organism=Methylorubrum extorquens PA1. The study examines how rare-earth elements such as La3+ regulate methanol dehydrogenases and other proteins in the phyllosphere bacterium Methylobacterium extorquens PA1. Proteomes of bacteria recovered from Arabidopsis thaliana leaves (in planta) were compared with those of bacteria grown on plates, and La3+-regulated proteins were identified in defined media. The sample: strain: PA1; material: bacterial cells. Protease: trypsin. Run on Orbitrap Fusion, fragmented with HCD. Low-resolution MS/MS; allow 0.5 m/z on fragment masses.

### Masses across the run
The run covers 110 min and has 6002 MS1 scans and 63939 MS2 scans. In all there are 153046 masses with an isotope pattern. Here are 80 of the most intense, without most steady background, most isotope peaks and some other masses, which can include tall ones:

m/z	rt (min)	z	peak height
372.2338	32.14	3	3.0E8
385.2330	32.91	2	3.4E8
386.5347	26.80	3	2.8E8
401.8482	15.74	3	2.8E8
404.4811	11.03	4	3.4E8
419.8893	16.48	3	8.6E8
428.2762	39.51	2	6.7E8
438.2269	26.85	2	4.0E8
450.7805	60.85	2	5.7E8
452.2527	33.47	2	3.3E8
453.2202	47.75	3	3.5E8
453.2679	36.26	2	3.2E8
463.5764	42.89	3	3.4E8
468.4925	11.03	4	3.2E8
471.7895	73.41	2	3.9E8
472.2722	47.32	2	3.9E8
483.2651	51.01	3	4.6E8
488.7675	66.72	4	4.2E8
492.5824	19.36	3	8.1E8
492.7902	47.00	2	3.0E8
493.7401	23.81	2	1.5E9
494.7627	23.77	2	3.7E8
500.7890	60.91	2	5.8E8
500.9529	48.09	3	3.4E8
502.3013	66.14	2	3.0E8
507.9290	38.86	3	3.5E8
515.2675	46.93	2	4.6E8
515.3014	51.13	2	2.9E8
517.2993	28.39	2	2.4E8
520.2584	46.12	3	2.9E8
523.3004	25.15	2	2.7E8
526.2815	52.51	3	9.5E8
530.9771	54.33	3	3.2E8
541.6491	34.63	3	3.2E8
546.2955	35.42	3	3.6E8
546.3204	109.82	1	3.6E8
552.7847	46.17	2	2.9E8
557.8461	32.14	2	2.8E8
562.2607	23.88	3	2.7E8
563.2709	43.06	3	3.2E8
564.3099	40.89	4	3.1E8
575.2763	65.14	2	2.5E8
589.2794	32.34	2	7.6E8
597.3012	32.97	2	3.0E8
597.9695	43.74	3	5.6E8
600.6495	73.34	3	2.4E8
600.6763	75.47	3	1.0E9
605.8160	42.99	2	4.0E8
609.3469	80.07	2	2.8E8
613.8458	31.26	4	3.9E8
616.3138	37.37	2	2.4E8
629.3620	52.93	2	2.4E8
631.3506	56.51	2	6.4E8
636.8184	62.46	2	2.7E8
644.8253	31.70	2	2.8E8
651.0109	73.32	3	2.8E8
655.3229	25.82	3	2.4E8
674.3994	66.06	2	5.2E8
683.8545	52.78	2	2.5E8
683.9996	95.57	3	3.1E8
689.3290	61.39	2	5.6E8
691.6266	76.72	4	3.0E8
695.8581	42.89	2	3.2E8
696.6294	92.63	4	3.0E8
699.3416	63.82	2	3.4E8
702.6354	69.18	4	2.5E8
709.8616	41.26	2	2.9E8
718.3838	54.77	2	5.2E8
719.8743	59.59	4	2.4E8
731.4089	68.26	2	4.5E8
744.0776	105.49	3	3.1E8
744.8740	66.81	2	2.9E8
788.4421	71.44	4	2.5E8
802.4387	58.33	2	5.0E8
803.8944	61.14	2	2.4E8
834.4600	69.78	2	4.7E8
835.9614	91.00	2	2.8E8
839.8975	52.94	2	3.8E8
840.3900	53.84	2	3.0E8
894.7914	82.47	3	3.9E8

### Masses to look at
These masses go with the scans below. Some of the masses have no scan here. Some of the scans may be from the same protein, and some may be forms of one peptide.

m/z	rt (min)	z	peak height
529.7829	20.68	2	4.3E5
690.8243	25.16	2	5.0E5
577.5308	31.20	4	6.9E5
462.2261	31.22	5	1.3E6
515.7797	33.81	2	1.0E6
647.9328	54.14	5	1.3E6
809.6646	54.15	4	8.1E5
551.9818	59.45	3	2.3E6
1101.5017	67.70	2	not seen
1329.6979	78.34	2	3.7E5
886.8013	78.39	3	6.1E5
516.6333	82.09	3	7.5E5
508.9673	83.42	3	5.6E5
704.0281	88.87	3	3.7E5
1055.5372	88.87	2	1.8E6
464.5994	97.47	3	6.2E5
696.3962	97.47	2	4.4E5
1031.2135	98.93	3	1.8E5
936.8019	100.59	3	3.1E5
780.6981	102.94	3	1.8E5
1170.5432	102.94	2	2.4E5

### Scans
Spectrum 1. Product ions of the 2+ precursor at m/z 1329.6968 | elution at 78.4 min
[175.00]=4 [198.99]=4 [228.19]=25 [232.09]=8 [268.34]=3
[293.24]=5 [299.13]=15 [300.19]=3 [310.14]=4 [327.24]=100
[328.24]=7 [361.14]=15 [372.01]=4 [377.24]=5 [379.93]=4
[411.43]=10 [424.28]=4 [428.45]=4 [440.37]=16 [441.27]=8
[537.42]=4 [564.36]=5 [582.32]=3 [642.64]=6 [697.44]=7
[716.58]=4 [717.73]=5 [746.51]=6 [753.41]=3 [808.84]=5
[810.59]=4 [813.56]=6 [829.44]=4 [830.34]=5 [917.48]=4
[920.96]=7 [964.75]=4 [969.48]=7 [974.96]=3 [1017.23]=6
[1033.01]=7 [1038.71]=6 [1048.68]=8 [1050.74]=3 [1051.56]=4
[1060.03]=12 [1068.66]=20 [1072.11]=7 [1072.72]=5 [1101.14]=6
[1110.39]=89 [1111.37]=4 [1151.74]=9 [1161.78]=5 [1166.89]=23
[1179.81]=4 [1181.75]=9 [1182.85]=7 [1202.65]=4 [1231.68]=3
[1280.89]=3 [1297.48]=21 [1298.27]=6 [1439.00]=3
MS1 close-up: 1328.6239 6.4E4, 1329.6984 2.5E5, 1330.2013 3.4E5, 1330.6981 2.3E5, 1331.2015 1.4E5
Sequences that fit:
  NLVIPTGPQGATAAADLPGTGNPAIEGR (near certain)
From: Acriflavin resistance protein (Mchl_3058, B7KRG0, Methylorubrum extorquens)
Assignments: b(2) (228.19), y(2) (232.09), b(3) (327.24), y(3) (361.14), b(4) (440.37), b(5) (537.42), y(8) (813.56), b(11) (1048.68), y(11)-NH3 (1051.56), y(11) (1068.66), y(24)^2+ (1110.39), y(25)^2+ (1166.89), y(12) (1181.75), y(12) isotope (1182.85), b(13)-H2O (1202.65)

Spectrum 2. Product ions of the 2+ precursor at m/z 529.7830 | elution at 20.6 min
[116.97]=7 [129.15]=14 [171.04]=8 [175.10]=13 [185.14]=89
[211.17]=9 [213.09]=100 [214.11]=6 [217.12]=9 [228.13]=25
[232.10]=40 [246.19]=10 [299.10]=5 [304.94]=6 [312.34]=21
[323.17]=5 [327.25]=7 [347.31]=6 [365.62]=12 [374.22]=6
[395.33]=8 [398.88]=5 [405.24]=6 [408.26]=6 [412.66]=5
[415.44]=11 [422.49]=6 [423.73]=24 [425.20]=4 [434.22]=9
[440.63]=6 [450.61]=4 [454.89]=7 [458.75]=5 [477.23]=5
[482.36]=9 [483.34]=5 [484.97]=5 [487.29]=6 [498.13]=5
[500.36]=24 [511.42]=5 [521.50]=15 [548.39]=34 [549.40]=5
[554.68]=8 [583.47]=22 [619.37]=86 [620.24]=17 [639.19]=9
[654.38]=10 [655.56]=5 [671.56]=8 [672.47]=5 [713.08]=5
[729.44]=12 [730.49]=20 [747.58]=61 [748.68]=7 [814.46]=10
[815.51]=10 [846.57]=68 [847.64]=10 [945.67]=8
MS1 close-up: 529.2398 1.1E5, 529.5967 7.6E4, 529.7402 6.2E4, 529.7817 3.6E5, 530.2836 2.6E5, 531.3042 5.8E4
Sequences that fit:
  IVVQANSDGR (near certain)
From: Acriflavin resistance protein (Mchl_3058, B7KRG0, Methylorubrum extorquens)
Assignments: y(1) (175.10), a(2) (185.14), b(2) (213.09), y(2) (232.10), b(3) (312.34), y(3) (347.31), y(7)^2+ (374.22), b(4)-H2O (422.49), y(8)^2+ (423.73), y(4) (434.22), b(5) (511.42), y(5) (548.39), y(5) isotope (549.40), y(6) (619.37), y(6) isotope (620.24), y(7)-H2O (729.44), y(7)-NH3 (730.49), y(7) (747.58), y(7) isotope (748.68), y(8) (846.57), y(8) isotope (847.64), y(9) (945.67)

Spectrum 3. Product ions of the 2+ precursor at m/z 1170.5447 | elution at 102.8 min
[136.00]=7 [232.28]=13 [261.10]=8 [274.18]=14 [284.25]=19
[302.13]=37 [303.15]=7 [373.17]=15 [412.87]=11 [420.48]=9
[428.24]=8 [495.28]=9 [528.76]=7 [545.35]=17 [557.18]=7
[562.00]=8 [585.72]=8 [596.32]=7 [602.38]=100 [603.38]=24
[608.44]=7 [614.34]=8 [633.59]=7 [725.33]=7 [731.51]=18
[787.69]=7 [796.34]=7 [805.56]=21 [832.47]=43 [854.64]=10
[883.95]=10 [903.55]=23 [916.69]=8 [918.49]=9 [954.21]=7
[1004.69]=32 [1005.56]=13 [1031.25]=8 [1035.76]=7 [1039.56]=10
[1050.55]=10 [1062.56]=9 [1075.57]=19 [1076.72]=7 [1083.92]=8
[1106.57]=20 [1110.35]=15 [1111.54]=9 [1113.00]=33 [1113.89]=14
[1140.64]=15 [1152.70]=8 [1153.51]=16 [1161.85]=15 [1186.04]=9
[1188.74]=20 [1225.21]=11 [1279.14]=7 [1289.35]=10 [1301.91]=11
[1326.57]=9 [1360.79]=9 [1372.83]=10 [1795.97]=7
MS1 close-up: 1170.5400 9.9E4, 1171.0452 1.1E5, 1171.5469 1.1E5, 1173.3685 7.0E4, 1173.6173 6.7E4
Sequences that fit:
  DWAGDPYYAILATATEPSGEGR (near certain)
From: Uncharacterized protein (TK0001_3365, A0A2N9ARG0, Methylorubrum extorquens)
Assignments: y(2) (232.28), a(2) (274.18), b(2)-H2O (284.25), b(2) (302.13), b(3) (373.17), b(5) (545.35), y(6) (602.38), y(6) isotope (603.38), a(6) (614.34), y(7) (731.51), b(7) (805.56), y(8) (832.47), y(9) (903.55), y(10) (1004.69), y(10) isotope (1005.56), b(9) (1039.56), y(11) (1075.57), y(11) isotope (1076.72), y(21)^2+ (1113.00), b(10) (1152.70), precursor-H2O^2+ (1161.85), y(12) (1188.74), y(13) (1301.91), y(14) (1372.83), y(17) (1795.97)

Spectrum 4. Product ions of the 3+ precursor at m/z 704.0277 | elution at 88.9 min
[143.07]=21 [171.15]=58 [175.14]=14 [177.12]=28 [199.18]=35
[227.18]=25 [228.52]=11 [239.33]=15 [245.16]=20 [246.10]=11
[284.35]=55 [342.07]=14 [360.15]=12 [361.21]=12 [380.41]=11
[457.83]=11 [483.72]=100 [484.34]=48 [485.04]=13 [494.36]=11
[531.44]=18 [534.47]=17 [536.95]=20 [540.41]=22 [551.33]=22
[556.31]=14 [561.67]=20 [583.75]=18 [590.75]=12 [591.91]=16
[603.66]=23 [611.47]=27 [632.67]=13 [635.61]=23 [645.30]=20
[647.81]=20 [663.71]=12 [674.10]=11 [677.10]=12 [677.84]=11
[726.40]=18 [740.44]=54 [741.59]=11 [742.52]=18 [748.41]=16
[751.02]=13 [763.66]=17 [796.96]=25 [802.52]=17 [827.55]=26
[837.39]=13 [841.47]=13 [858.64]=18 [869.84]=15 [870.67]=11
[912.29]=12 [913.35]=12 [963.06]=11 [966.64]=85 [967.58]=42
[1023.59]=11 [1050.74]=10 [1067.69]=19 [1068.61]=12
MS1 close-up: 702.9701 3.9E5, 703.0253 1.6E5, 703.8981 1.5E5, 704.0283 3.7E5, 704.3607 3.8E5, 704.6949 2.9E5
Sequences that fit:
  AVILGC[Carbamidomethyl]SGTALTPEEAAFFR (near certain)
From: beta-N-acetylhexosaminidase (Mchl_3707, B7KWG9, Methylorubrum extorquens)
Assignments: b(2) (171.15), y(1) (175.14), b(3) (284.35), y(8)^2+ (483.72), y(9)^2+ (534.47), y(4) (540.41), y(5) (611.47), y(12)^2+ or b(14)-H2O^2+ (677.10), y(6) (740.44), y(6) isotope (741.59), y(8) (966.64), y(8) isotope (967.58), y(9) (1067.69), y(9) isotope (1068.61)

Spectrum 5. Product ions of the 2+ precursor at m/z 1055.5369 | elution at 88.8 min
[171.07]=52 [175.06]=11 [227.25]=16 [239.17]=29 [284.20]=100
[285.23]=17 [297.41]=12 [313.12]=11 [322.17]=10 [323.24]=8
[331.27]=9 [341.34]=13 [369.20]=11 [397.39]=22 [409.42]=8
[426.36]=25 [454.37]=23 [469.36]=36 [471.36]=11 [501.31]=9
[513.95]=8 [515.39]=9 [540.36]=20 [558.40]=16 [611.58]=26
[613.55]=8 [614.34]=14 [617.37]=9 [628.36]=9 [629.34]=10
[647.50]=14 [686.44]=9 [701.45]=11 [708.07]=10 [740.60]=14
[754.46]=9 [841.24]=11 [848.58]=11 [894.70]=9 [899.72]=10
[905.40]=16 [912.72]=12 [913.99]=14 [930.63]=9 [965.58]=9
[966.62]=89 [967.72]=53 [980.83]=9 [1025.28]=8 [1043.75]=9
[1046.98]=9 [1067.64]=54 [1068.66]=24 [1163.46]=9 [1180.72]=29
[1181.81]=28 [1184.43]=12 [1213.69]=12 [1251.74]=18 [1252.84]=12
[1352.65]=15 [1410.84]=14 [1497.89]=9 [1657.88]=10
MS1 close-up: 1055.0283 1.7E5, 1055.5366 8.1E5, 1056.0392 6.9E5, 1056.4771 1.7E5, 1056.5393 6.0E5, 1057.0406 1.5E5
The same neutral mass as scan 4, at another charge and at about the same time. The peaks in common include that scan's b(2), b(3), y(4), y(5), y(8) and y(9).
Sequences that fit:
  AVILGC[Carbamidomethyl]SGTALTPEEAAFFR (near certain)
From: beta-N-acetylhexosaminidase (Mchl_3707, B7KWG9, Methylorubrum extorquens)
Assignments: b(2) (171.07), b(3) (284.20), y(2) (322.17), b(4) (397.39), a(5) (426.36), b(5) (454.37), y(3) (469.36), y(4) (540.36), y(5) (611.58), b(6) (614.34), b(7) (701.45), y(6) or b(8)-H2O (740.60), y(17)^2+ (913.99), b(10) (930.63), y(8) (966.62), y(8) isotope (967.72), b(11) (1043.75), y(9) (1067.64), y(9) isotope (1068.66), y(10) (1180.72), y(11) (1251.74), y(11) isotope (1252.84), y(12) or b(14)-H2O (1352.65)

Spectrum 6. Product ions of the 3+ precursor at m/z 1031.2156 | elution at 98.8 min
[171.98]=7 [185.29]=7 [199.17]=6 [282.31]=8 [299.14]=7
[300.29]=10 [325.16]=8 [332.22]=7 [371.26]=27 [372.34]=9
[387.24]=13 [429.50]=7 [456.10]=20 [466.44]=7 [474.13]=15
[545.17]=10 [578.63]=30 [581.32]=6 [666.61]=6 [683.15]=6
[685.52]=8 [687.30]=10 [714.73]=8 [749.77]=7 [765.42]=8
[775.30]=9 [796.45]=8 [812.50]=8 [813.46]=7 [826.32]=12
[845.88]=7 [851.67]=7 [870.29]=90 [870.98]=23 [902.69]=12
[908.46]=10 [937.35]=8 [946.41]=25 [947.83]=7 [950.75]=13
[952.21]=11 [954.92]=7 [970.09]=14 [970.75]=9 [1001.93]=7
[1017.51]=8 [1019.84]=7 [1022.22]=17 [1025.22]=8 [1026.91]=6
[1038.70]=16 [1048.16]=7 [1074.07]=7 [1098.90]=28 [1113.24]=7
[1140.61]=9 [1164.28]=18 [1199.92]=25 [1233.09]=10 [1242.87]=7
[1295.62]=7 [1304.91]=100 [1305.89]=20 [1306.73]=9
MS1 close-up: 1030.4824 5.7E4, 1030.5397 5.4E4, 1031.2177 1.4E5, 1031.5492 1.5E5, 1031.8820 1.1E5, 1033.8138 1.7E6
Sequences that fit:
  ALADLPLAMSAHVVFTALDPERPATLSER (very likely)
From: beta-N-acetylhexosaminidase (Mchl_3707, B7KWG9, Methylorubrum extorquens)
Assignments: b(2) (185.29), b(4) (371.26), b(4) isotope (372.34), y(7)^2+ (387.24), y(10)^2+ (578.63), b(6) (581.32), b(8) (765.42), y(24)^3+ (870.29), b(18)-H2O^2+ (902.69), y(26)^3+ (946.41), y(27)^3+ (970.09), b(20)^2+ (1017.51), y(18)^2+ (1019.84), y(20)^2+ (1098.90), y(21)^2+ (1164.28), y(22)^2+ or b(23)-H2O^2+ (1199.92), y(24)^2+ (1304.91)

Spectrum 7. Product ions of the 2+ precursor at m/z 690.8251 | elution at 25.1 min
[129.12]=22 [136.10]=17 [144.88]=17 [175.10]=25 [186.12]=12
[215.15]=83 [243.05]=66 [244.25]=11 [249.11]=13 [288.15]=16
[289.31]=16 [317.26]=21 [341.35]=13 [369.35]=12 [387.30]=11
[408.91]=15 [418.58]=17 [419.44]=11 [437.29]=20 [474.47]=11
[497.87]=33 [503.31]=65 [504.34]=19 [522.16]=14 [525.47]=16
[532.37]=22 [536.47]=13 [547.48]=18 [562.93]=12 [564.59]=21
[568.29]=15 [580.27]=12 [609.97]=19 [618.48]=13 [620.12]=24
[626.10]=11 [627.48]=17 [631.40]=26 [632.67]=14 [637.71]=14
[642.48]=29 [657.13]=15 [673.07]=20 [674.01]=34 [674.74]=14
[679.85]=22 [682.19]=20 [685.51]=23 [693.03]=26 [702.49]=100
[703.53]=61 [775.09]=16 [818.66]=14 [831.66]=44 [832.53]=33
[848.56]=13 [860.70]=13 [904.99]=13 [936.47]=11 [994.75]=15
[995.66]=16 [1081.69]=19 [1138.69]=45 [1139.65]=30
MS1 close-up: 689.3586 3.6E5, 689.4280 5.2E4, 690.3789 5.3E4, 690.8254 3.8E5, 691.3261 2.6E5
Sequences that fit:
  LEGSYEAQGEAAR (near certain)
From: Acriflavin resistance protein (Mchl_3058, B7KRG0, Methylorubrum extorquens)
Assignments: imm(Y) (136.10), y(1) (175.10), a(2) (215.15), b(2) (243.05), y(3) (317.26), b(4)-H2O (369.35), b(4) (387.30), y(9)^2+ (497.87), y(5) (503.31), y(5) isotope (504.34), b(5)-H2O (532.37), y(6) (631.40), precursor-H2O^2+ (682.19), y(7) (702.49), y(8) (831.66), y(10) (1081.69), y(11) (1138.69), y(11) isotope (1139.65)

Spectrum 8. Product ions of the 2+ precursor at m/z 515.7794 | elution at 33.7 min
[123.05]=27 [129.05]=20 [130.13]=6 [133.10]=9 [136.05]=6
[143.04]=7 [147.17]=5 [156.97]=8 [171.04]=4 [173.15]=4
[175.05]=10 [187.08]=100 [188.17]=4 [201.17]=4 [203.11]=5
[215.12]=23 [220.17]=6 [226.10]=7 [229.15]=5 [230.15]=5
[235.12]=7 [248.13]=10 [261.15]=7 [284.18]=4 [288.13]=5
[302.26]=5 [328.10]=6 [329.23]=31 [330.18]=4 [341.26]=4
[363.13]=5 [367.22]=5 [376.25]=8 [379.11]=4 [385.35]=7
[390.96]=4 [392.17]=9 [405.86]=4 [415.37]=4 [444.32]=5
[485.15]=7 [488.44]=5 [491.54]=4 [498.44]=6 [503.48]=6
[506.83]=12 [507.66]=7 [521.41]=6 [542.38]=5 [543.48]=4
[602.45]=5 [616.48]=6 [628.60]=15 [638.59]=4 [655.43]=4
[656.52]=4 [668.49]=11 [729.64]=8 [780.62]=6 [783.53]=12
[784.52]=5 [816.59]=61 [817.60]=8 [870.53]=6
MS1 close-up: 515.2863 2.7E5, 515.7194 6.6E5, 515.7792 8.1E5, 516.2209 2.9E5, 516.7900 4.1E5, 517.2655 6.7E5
Sequences that fit:
  TLSTIADGPR (likely)
From: Acriflavin resistance protein (Mchl_3058, B7KRG0, Methylorubrum extorquens), if the peptide is right
Assignments: y(1) (175.05), a(2) (187.08), b(2) (215.12), b(3)-H2O (284.18), b(3) (302.26), y(3) (329.23), b(4)-H2O (385.35), y(4) (444.32), precursor-H2O^2+ (506.83), y(6) (628.60), y(8) (816.59), y(8) isotope (817.60)

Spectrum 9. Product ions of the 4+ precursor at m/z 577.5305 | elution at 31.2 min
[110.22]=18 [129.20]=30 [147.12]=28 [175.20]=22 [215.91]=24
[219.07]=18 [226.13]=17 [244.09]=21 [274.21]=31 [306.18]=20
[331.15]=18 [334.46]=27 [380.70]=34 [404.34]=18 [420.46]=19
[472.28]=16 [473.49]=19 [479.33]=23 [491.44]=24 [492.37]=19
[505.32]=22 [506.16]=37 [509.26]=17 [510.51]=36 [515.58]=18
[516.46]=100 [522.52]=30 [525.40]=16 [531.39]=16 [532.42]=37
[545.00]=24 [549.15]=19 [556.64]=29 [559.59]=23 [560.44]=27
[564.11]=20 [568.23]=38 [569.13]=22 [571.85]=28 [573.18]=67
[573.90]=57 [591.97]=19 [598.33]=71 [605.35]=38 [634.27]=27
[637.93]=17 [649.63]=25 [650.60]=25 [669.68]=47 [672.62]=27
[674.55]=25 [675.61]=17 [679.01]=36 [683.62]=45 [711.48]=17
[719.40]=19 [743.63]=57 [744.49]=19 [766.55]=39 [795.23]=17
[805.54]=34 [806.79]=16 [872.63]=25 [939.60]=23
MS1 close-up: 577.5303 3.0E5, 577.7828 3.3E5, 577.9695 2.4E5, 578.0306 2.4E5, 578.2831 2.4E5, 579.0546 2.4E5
Sequences that fit:
  TGRAELDEHAEGVHSSDLEVR (near certain)
From: Acriflavin resistance protein (Mchl_3058, B7KRG0, Methylorubrum extorquens)
Assignments: imm(H) (110.22), y(1) (175.20), y(2) (274.21), b(9)^2+ (505.32), y(4) (516.46), y(14)^3+ (522.52), precursor-H2O^4+ (573.18), b(17)^3+ or y(16)^3+ (598.33), b(11)^2+ (605.35), b(12)^2+ (634.27), b(13)-H2O^2+ (674.55), b(19)^3+ (679.01), b(13)^2+ (683.62), b(7) (743.63), b(7) isotope (744.49), y(7) (805.54), b(8) (872.63)

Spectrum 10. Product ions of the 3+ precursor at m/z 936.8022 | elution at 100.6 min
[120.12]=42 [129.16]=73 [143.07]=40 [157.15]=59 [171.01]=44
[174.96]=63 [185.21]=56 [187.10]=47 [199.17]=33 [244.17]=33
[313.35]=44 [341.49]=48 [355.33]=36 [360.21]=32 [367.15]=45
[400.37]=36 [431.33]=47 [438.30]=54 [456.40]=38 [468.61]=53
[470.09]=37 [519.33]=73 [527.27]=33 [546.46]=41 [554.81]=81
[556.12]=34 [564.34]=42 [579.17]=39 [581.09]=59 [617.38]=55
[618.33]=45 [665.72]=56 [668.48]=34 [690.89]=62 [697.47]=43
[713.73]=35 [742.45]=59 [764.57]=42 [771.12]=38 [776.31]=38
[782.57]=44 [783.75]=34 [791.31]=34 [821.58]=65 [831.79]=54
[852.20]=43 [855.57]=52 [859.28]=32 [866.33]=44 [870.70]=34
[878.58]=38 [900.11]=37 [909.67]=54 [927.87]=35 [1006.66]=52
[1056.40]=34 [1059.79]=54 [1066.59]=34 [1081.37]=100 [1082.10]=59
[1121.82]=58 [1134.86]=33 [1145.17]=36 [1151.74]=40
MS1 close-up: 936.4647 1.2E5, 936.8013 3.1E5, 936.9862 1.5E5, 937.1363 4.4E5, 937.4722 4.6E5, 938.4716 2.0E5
Sequences that fit:
  ALGVSNEALVTALSGFGTNAGGGFADANAR (near certain)
From: Acriflavin resistance protein (Mchl_3058, B7KRG0, Methylorubrum extorquens)
Assignments: imm(F) (120.12), y(1)-H2O or a(2) (157.15), b(2) (185.21), y(3) (360.21), y(4) (431.33), y(5) (546.46), y(6) (617.38), y(15)^2+ (713.73), b(8) (742.45), y(7) (764.57), y(8) (821.58), b(9) (855.57), y(9) (878.58), y(11) (1006.66)

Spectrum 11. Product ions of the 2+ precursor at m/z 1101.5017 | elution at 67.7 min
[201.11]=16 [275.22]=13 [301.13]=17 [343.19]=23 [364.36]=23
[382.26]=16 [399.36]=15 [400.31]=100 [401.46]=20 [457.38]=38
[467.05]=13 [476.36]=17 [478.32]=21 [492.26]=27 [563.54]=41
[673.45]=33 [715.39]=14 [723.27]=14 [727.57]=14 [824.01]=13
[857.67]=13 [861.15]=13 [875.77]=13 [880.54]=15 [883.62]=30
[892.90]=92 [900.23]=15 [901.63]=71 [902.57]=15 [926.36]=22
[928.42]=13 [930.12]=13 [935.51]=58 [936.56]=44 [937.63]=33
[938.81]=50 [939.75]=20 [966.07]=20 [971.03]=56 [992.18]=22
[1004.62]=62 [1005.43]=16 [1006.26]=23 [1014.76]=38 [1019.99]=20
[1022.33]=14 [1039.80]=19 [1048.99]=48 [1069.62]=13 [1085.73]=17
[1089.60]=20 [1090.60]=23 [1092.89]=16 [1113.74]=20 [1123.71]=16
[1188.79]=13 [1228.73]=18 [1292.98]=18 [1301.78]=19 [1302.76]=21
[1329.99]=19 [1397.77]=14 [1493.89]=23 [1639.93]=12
Sequences that fit:
  VYHYFYTDVLPADC[Carbamidomethyl]DAPR (near certain)
From: Uncharacterized protein (TK0001_3365, A0A2N9ARG0, Methylorubrum extorquens)
Assignments: y(3) (343.19), b(3)-H2O (382.26), b(3) (400.31), b(3) isotope (401.46), b(4) (563.54), y(6)-H2O (715.39), y(8)-H2O (883.62), y(8) (901.63), y(8) isotope (902.57), y(9) (1014.76), b(8) (1089.60), precursor-H2O^2+ (1092.89), y(10) (1113.74), b(9) (1188.79), y(11) (1228.73), b(10) (1301.78), y(12) (1329.99), y(14) (1639.93)

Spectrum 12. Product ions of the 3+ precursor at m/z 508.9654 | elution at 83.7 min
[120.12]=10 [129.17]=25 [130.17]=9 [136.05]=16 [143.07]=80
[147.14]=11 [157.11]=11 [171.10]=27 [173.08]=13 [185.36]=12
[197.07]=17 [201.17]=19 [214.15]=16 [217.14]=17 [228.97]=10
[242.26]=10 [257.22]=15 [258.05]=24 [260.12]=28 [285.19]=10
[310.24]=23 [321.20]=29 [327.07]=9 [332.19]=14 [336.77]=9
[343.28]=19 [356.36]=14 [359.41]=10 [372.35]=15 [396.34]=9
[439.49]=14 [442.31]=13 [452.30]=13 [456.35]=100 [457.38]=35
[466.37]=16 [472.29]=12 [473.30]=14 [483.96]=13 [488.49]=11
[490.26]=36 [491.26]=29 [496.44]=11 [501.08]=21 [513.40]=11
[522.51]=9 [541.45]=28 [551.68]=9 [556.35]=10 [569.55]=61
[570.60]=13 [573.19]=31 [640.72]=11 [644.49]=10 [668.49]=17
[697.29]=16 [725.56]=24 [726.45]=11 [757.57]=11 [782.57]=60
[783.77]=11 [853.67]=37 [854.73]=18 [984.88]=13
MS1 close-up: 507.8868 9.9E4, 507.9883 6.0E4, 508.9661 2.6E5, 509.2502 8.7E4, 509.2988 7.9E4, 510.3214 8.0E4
Sequences that fit:
  AVAEGLMAGGVLPVIK (near certain)
From: beta-N-acetylhexosaminidase (Mchl_3707, B7KWG9, Methylorubrum extorquens)
Assignments: y(1)-H2O (129.17), a(2) (143.07), y(1) (147.14), b(2) (171.10), a(3) (214.15), b(3) or y(2)-H2O (242.26), y(2) (260.12), y(3) (359.41), b(8)^2+ (372.35), y(4) (456.35), y(4) isotope (457.38), b(6) (541.45), y(5) (569.55), y(5) isotope (570.60), y(6) (668.49), y(7) (725.56), y(7) isotope (726.45), y(8) (782.57), y(9) (853.67), y(9) isotope (854.73)

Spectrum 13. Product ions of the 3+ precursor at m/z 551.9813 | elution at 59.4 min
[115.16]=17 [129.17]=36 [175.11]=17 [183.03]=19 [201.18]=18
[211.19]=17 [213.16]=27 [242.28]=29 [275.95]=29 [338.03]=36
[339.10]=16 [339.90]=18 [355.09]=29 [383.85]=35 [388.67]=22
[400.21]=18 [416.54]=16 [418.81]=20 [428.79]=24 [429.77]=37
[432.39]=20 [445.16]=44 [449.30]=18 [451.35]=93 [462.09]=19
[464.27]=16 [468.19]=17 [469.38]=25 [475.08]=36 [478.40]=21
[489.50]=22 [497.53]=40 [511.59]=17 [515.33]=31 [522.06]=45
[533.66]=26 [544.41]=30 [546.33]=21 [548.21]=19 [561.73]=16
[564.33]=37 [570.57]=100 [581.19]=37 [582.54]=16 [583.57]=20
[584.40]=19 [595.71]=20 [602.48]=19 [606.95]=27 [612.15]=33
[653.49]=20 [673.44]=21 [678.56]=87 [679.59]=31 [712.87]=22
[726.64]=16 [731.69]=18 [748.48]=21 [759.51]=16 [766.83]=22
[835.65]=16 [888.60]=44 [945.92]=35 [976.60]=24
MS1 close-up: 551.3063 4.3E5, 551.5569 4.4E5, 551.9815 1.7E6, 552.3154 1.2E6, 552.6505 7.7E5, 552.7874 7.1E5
Sequences that fit:
  LKDTGPPGPLQVIYR (near certain)
From: Uncharacterized protein (TK0001_3365, A0A2N9ARG0, Methylorubrum extorquens)
Assignments: y(1) (175.11), b(2) (242.28), y(4)^2+ (275.95), y(2) (338.03), y(5)^2+ (339.90), b(8)^2+ (383.85), b(9)^2+ (432.39), y(7)^2+ (445.16), y(3) (451.35), b(5) (515.33), y(9)^2+ (522.06), precursor-H2O^3+ (546.33), y(10)^2+ (570.57), b(12)^2+ (602.48), y(5) (678.56), y(5) isotope (679.59), b(14)-H2O^2+ (731.69), b(8)-H2O (748.48), y(7) (888.60), b(10) (976.60)

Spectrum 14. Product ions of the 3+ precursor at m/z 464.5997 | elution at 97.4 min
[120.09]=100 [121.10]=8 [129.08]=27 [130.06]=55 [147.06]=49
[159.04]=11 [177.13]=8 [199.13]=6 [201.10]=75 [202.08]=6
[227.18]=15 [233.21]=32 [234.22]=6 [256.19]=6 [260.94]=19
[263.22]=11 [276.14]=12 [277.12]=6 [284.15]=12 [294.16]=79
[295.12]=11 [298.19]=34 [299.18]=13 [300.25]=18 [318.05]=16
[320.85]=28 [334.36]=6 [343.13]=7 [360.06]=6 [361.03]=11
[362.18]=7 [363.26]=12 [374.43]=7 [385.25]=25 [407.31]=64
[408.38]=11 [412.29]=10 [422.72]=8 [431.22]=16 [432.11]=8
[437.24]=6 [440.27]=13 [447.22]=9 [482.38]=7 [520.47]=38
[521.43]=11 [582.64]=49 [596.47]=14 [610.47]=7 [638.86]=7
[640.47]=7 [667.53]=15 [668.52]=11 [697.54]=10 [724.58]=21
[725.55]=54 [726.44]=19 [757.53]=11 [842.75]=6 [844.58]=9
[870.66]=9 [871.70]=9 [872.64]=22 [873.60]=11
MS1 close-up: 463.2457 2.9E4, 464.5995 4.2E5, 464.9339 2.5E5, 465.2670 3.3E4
Sequences that fit:
  DLRPWGFILFK (near certain)
From: beta-N-acetylhexosaminidase (Mchl_3707, B7KWG9, Methylorubrum extorquens)
Assignments: imm(F) (120.09), y(1) (147.06), imm(W) (159.04), a(2) (201.10), y(4)^2+ (260.94), y(2) (294.16), y(5)^2+ (334.36), b(3) (385.25), y(3) (407.31), y(3) isotope (408.38), b(4) (482.38), y(4) (520.47), y(4) isotope (521.43), y(9)^2+ (582.64), y(10)^2+ (638.86), y(5) (667.53), y(6) (724.58), b(6) (725.55), b(6) isotope (726.44), b(7) (872.64), b(7) isotope (873.60)

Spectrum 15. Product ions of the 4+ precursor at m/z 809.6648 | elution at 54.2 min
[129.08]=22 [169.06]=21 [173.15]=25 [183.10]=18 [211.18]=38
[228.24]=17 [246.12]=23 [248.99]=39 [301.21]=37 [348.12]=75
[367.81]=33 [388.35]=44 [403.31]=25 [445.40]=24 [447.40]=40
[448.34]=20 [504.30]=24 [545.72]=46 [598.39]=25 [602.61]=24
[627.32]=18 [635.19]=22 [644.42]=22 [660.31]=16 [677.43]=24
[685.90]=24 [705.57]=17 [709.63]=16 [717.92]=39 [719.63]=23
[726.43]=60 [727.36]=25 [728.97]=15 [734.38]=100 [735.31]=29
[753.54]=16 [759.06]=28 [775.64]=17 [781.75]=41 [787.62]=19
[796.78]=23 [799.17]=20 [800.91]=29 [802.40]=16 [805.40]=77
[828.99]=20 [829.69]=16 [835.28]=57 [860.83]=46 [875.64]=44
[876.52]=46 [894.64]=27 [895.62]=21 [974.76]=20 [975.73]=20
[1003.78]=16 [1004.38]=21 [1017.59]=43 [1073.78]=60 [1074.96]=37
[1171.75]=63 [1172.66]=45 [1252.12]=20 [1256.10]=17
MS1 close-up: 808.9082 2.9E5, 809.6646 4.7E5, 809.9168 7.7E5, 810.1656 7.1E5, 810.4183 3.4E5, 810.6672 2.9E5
Sequences that fit:
  ARPAAMKPAPVLDDTGKPIVGNC[Carbamidomethyl]AAPDFEAR (near certain)
From: Uncharacterized protein (TK0001_3365, A0A2N9ARG0, Methylorubrum extorquens)
Assignments: b(2)-NH3 (211.18), b(2) (228.24), y(2) (246.12), y(6)^2+ (367.81), y(7)^2+ or b(8)-H2O^2+ (403.31), y(4)-H2O (504.30), b(11)^2+ (545.72), b(6) (598.39), b(12)^2+ (602.61), b(20)^3+ (677.43), b(7) (726.43), b(7) isotope (727.36), y(6) (734.38), y(6) isotope (735.31), y(14)^2+ or b(15)-H2O^2+ (759.06), y(22)^3+ (781.75), b(16)-H2O^2+ or b(23)^3+ (787.62), b(16)^2+ (796.78), b(17)^2+ (860.83), y(8) (876.52), b(9) (894.64), y(29)^3+ (1003.78), y(20)^2+ (1073.78), y(22)^2+ (1171.75), b(25)^2+ (1252.12), y(24)^2+ (1256.10)

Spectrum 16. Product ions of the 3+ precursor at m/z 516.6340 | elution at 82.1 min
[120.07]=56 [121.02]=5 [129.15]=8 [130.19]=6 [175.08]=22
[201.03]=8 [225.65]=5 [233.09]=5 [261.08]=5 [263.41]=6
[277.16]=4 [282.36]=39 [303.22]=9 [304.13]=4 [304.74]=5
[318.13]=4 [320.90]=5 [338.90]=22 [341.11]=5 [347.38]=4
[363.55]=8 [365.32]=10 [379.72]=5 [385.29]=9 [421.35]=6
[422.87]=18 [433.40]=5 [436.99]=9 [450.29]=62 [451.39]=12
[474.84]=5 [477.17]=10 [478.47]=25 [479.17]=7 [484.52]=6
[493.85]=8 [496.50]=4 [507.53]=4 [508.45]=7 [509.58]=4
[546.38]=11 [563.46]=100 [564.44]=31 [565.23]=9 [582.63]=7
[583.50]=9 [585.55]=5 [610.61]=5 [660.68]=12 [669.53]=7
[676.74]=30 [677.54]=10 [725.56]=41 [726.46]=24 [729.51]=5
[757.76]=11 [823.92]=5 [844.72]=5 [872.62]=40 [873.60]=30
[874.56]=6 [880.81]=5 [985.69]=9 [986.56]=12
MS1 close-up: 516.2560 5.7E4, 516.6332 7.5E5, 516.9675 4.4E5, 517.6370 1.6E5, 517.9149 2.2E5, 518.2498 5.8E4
Against scan 14, this peptide measures about 156.10 Da heavier. Recurring here: that scan's b(3), b(6) and b(7). Shifted by that mass, divided by the ion's charge: that scan's y(1) to 303.22 (y(2) here), y(2) to 450.29 (y(3) here), y(3) to 563.46 (y(4) here), y(4) to 676.74 (y(5) here), y(4)^2+ to 338.90 (y(5)^2+ here).
Sequences that fit:
  DLRPWGFILFKR (near certain)
From: beta-N-acetylhexosaminidase (Mchl_3707, B7KWG9, Methylorubrum extorquens)
Assignments: imm(F) (120.07), y(1) (175.08), y(4)^2+ (282.36), y(2) (303.22), y(5)^2+ (338.90), b(6)^2+ (363.55), b(3) (385.29), y(3)-NH3 (433.40), b(7)^2+ (436.99), y(3) (450.29), y(3) isotope (451.39), y(11)^3+ (478.47), y(4)-NH3 (546.38), y(4) (563.46), y(4) isotope (564.44), y(9)^2+ (582.63), y(10)^2+ (660.68), y(5) (676.74), y(5) isotope (677.54), b(6) (725.56), b(6) isotope (726.46), b(7) (872.62), y(7) (880.81), b(8) (985.69)

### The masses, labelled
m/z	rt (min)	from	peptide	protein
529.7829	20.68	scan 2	IVVQANSDGR	Acriflavin resistance protein (B7KRG0)
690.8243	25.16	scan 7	LEGSYEAQGEAAR	Acriflavin resistance protein (B7KRG0)
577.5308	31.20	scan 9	TGRAELDEHAEGVHSSDLEVR	Acriflavin resistance protein (B7KRG0)
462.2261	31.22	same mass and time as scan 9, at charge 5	TGRAELDEHAEGVHSSDLEVR	Acriflavin resistance protein (B7KRG0)
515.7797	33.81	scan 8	TLSTIADGPR (uncertain)	Acriflavin resistance protein (B7KRG0), if the peptide is right
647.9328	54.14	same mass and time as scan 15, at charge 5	ARPAAMKPAPVLDDTGKPIVGNC[Carbamidomethyl]AAPDFEAR	Uncharacterized protein (A0A2N9ARG0)
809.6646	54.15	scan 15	ARPAAMKPAPVLDDTGKPIVGNC[Carbamidomethyl]AAPDFEAR	Uncharacterized protein (A0A2N9ARG0)
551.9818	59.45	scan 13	LKDTGPPGPLQVIYR	Uncharacterized protein (A0A2N9ARG0)
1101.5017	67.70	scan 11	VYHYFYTDVLPADC[Carbamidomethyl]DAPR	Uncharacterized protein (A0A2N9ARG0)
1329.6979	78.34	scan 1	NLVIPTGPQGATAAADLPGTGNPAIEGR	Acriflavin resistance protein (B7KRG0)
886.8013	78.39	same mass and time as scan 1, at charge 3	NLVIPTGPQGATAAADLPGTGNPAIEGR	Acriflavin resistance protein (B7KRG0)
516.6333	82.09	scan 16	DLRPWGFILFKR	beta-N-acetylhexosaminidase (B7KWG9)
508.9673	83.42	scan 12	AVAEGLMAGGVLPVIK	beta-N-acetylhexosaminidase (B7KWG9)
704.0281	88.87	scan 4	AVILGC[Carbamidomethyl]SGTALTPEEAAFFR	beta-N-acetylhexosaminidase (B7KWG9)
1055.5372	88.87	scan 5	AVILGC[Carbamidomethyl]SGTALTPEEAAFFR	beta-N-acetylhexosaminidase (B7KWG9)
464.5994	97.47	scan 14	DLRPWGFILFK	beta-N-acetylhexosaminidase (B7KWG9)
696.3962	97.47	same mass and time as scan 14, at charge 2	DLRPWGFILFK	beta-N-acetylhexosaminidase (B7KWG9)
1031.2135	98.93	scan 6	ALADLPLAMSAHVVFTALDPERPATLSER	beta-N-acetylhexosaminidase (B7KWG9)
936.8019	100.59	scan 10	ALGVSNEALVTALSGFGTNAGGGFADANAR	Acriflavin resistance protein (B7KRG0)
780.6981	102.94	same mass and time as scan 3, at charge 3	DWAGDPYYAILATATEPSGEGR	Uncharacterized protein (A0A2N9ARG0)
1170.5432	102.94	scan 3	DWAGDPYYAILATATEPSGEGR	Uncharacterized protein (A0A2N9ARG0)

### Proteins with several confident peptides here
- Scans 1, 2, 7, 9 and 10: 5 peptides of Acriflavin resistance protein (Mchl_3058, B7KRG0, Methylorubrum extorquens). These scans cover residues 204-233, 251-278, 627-647, 833-842 and 869-881 of its 1066 residues. Scan 8 may belong here too.
- Scans 3, 11, 13 and 15: 4 peptides of Uncharacterized protein (TK0001_3365, A0A2N9ARG0, Methylorubrum extorquens). These scans cover residues 95-109, 234-255, 302-332 and 344-361 of its 538 residues.
- Scans 4, 5, 6, 12, 14 and 16: 5 peptides of beta-N-acetylhexosaminidase (Mchl_3707, B7KWG9, Methylorubrum extorquens). These scans cover residues 14-45, 161-176 and 212-240 of its 343 residues.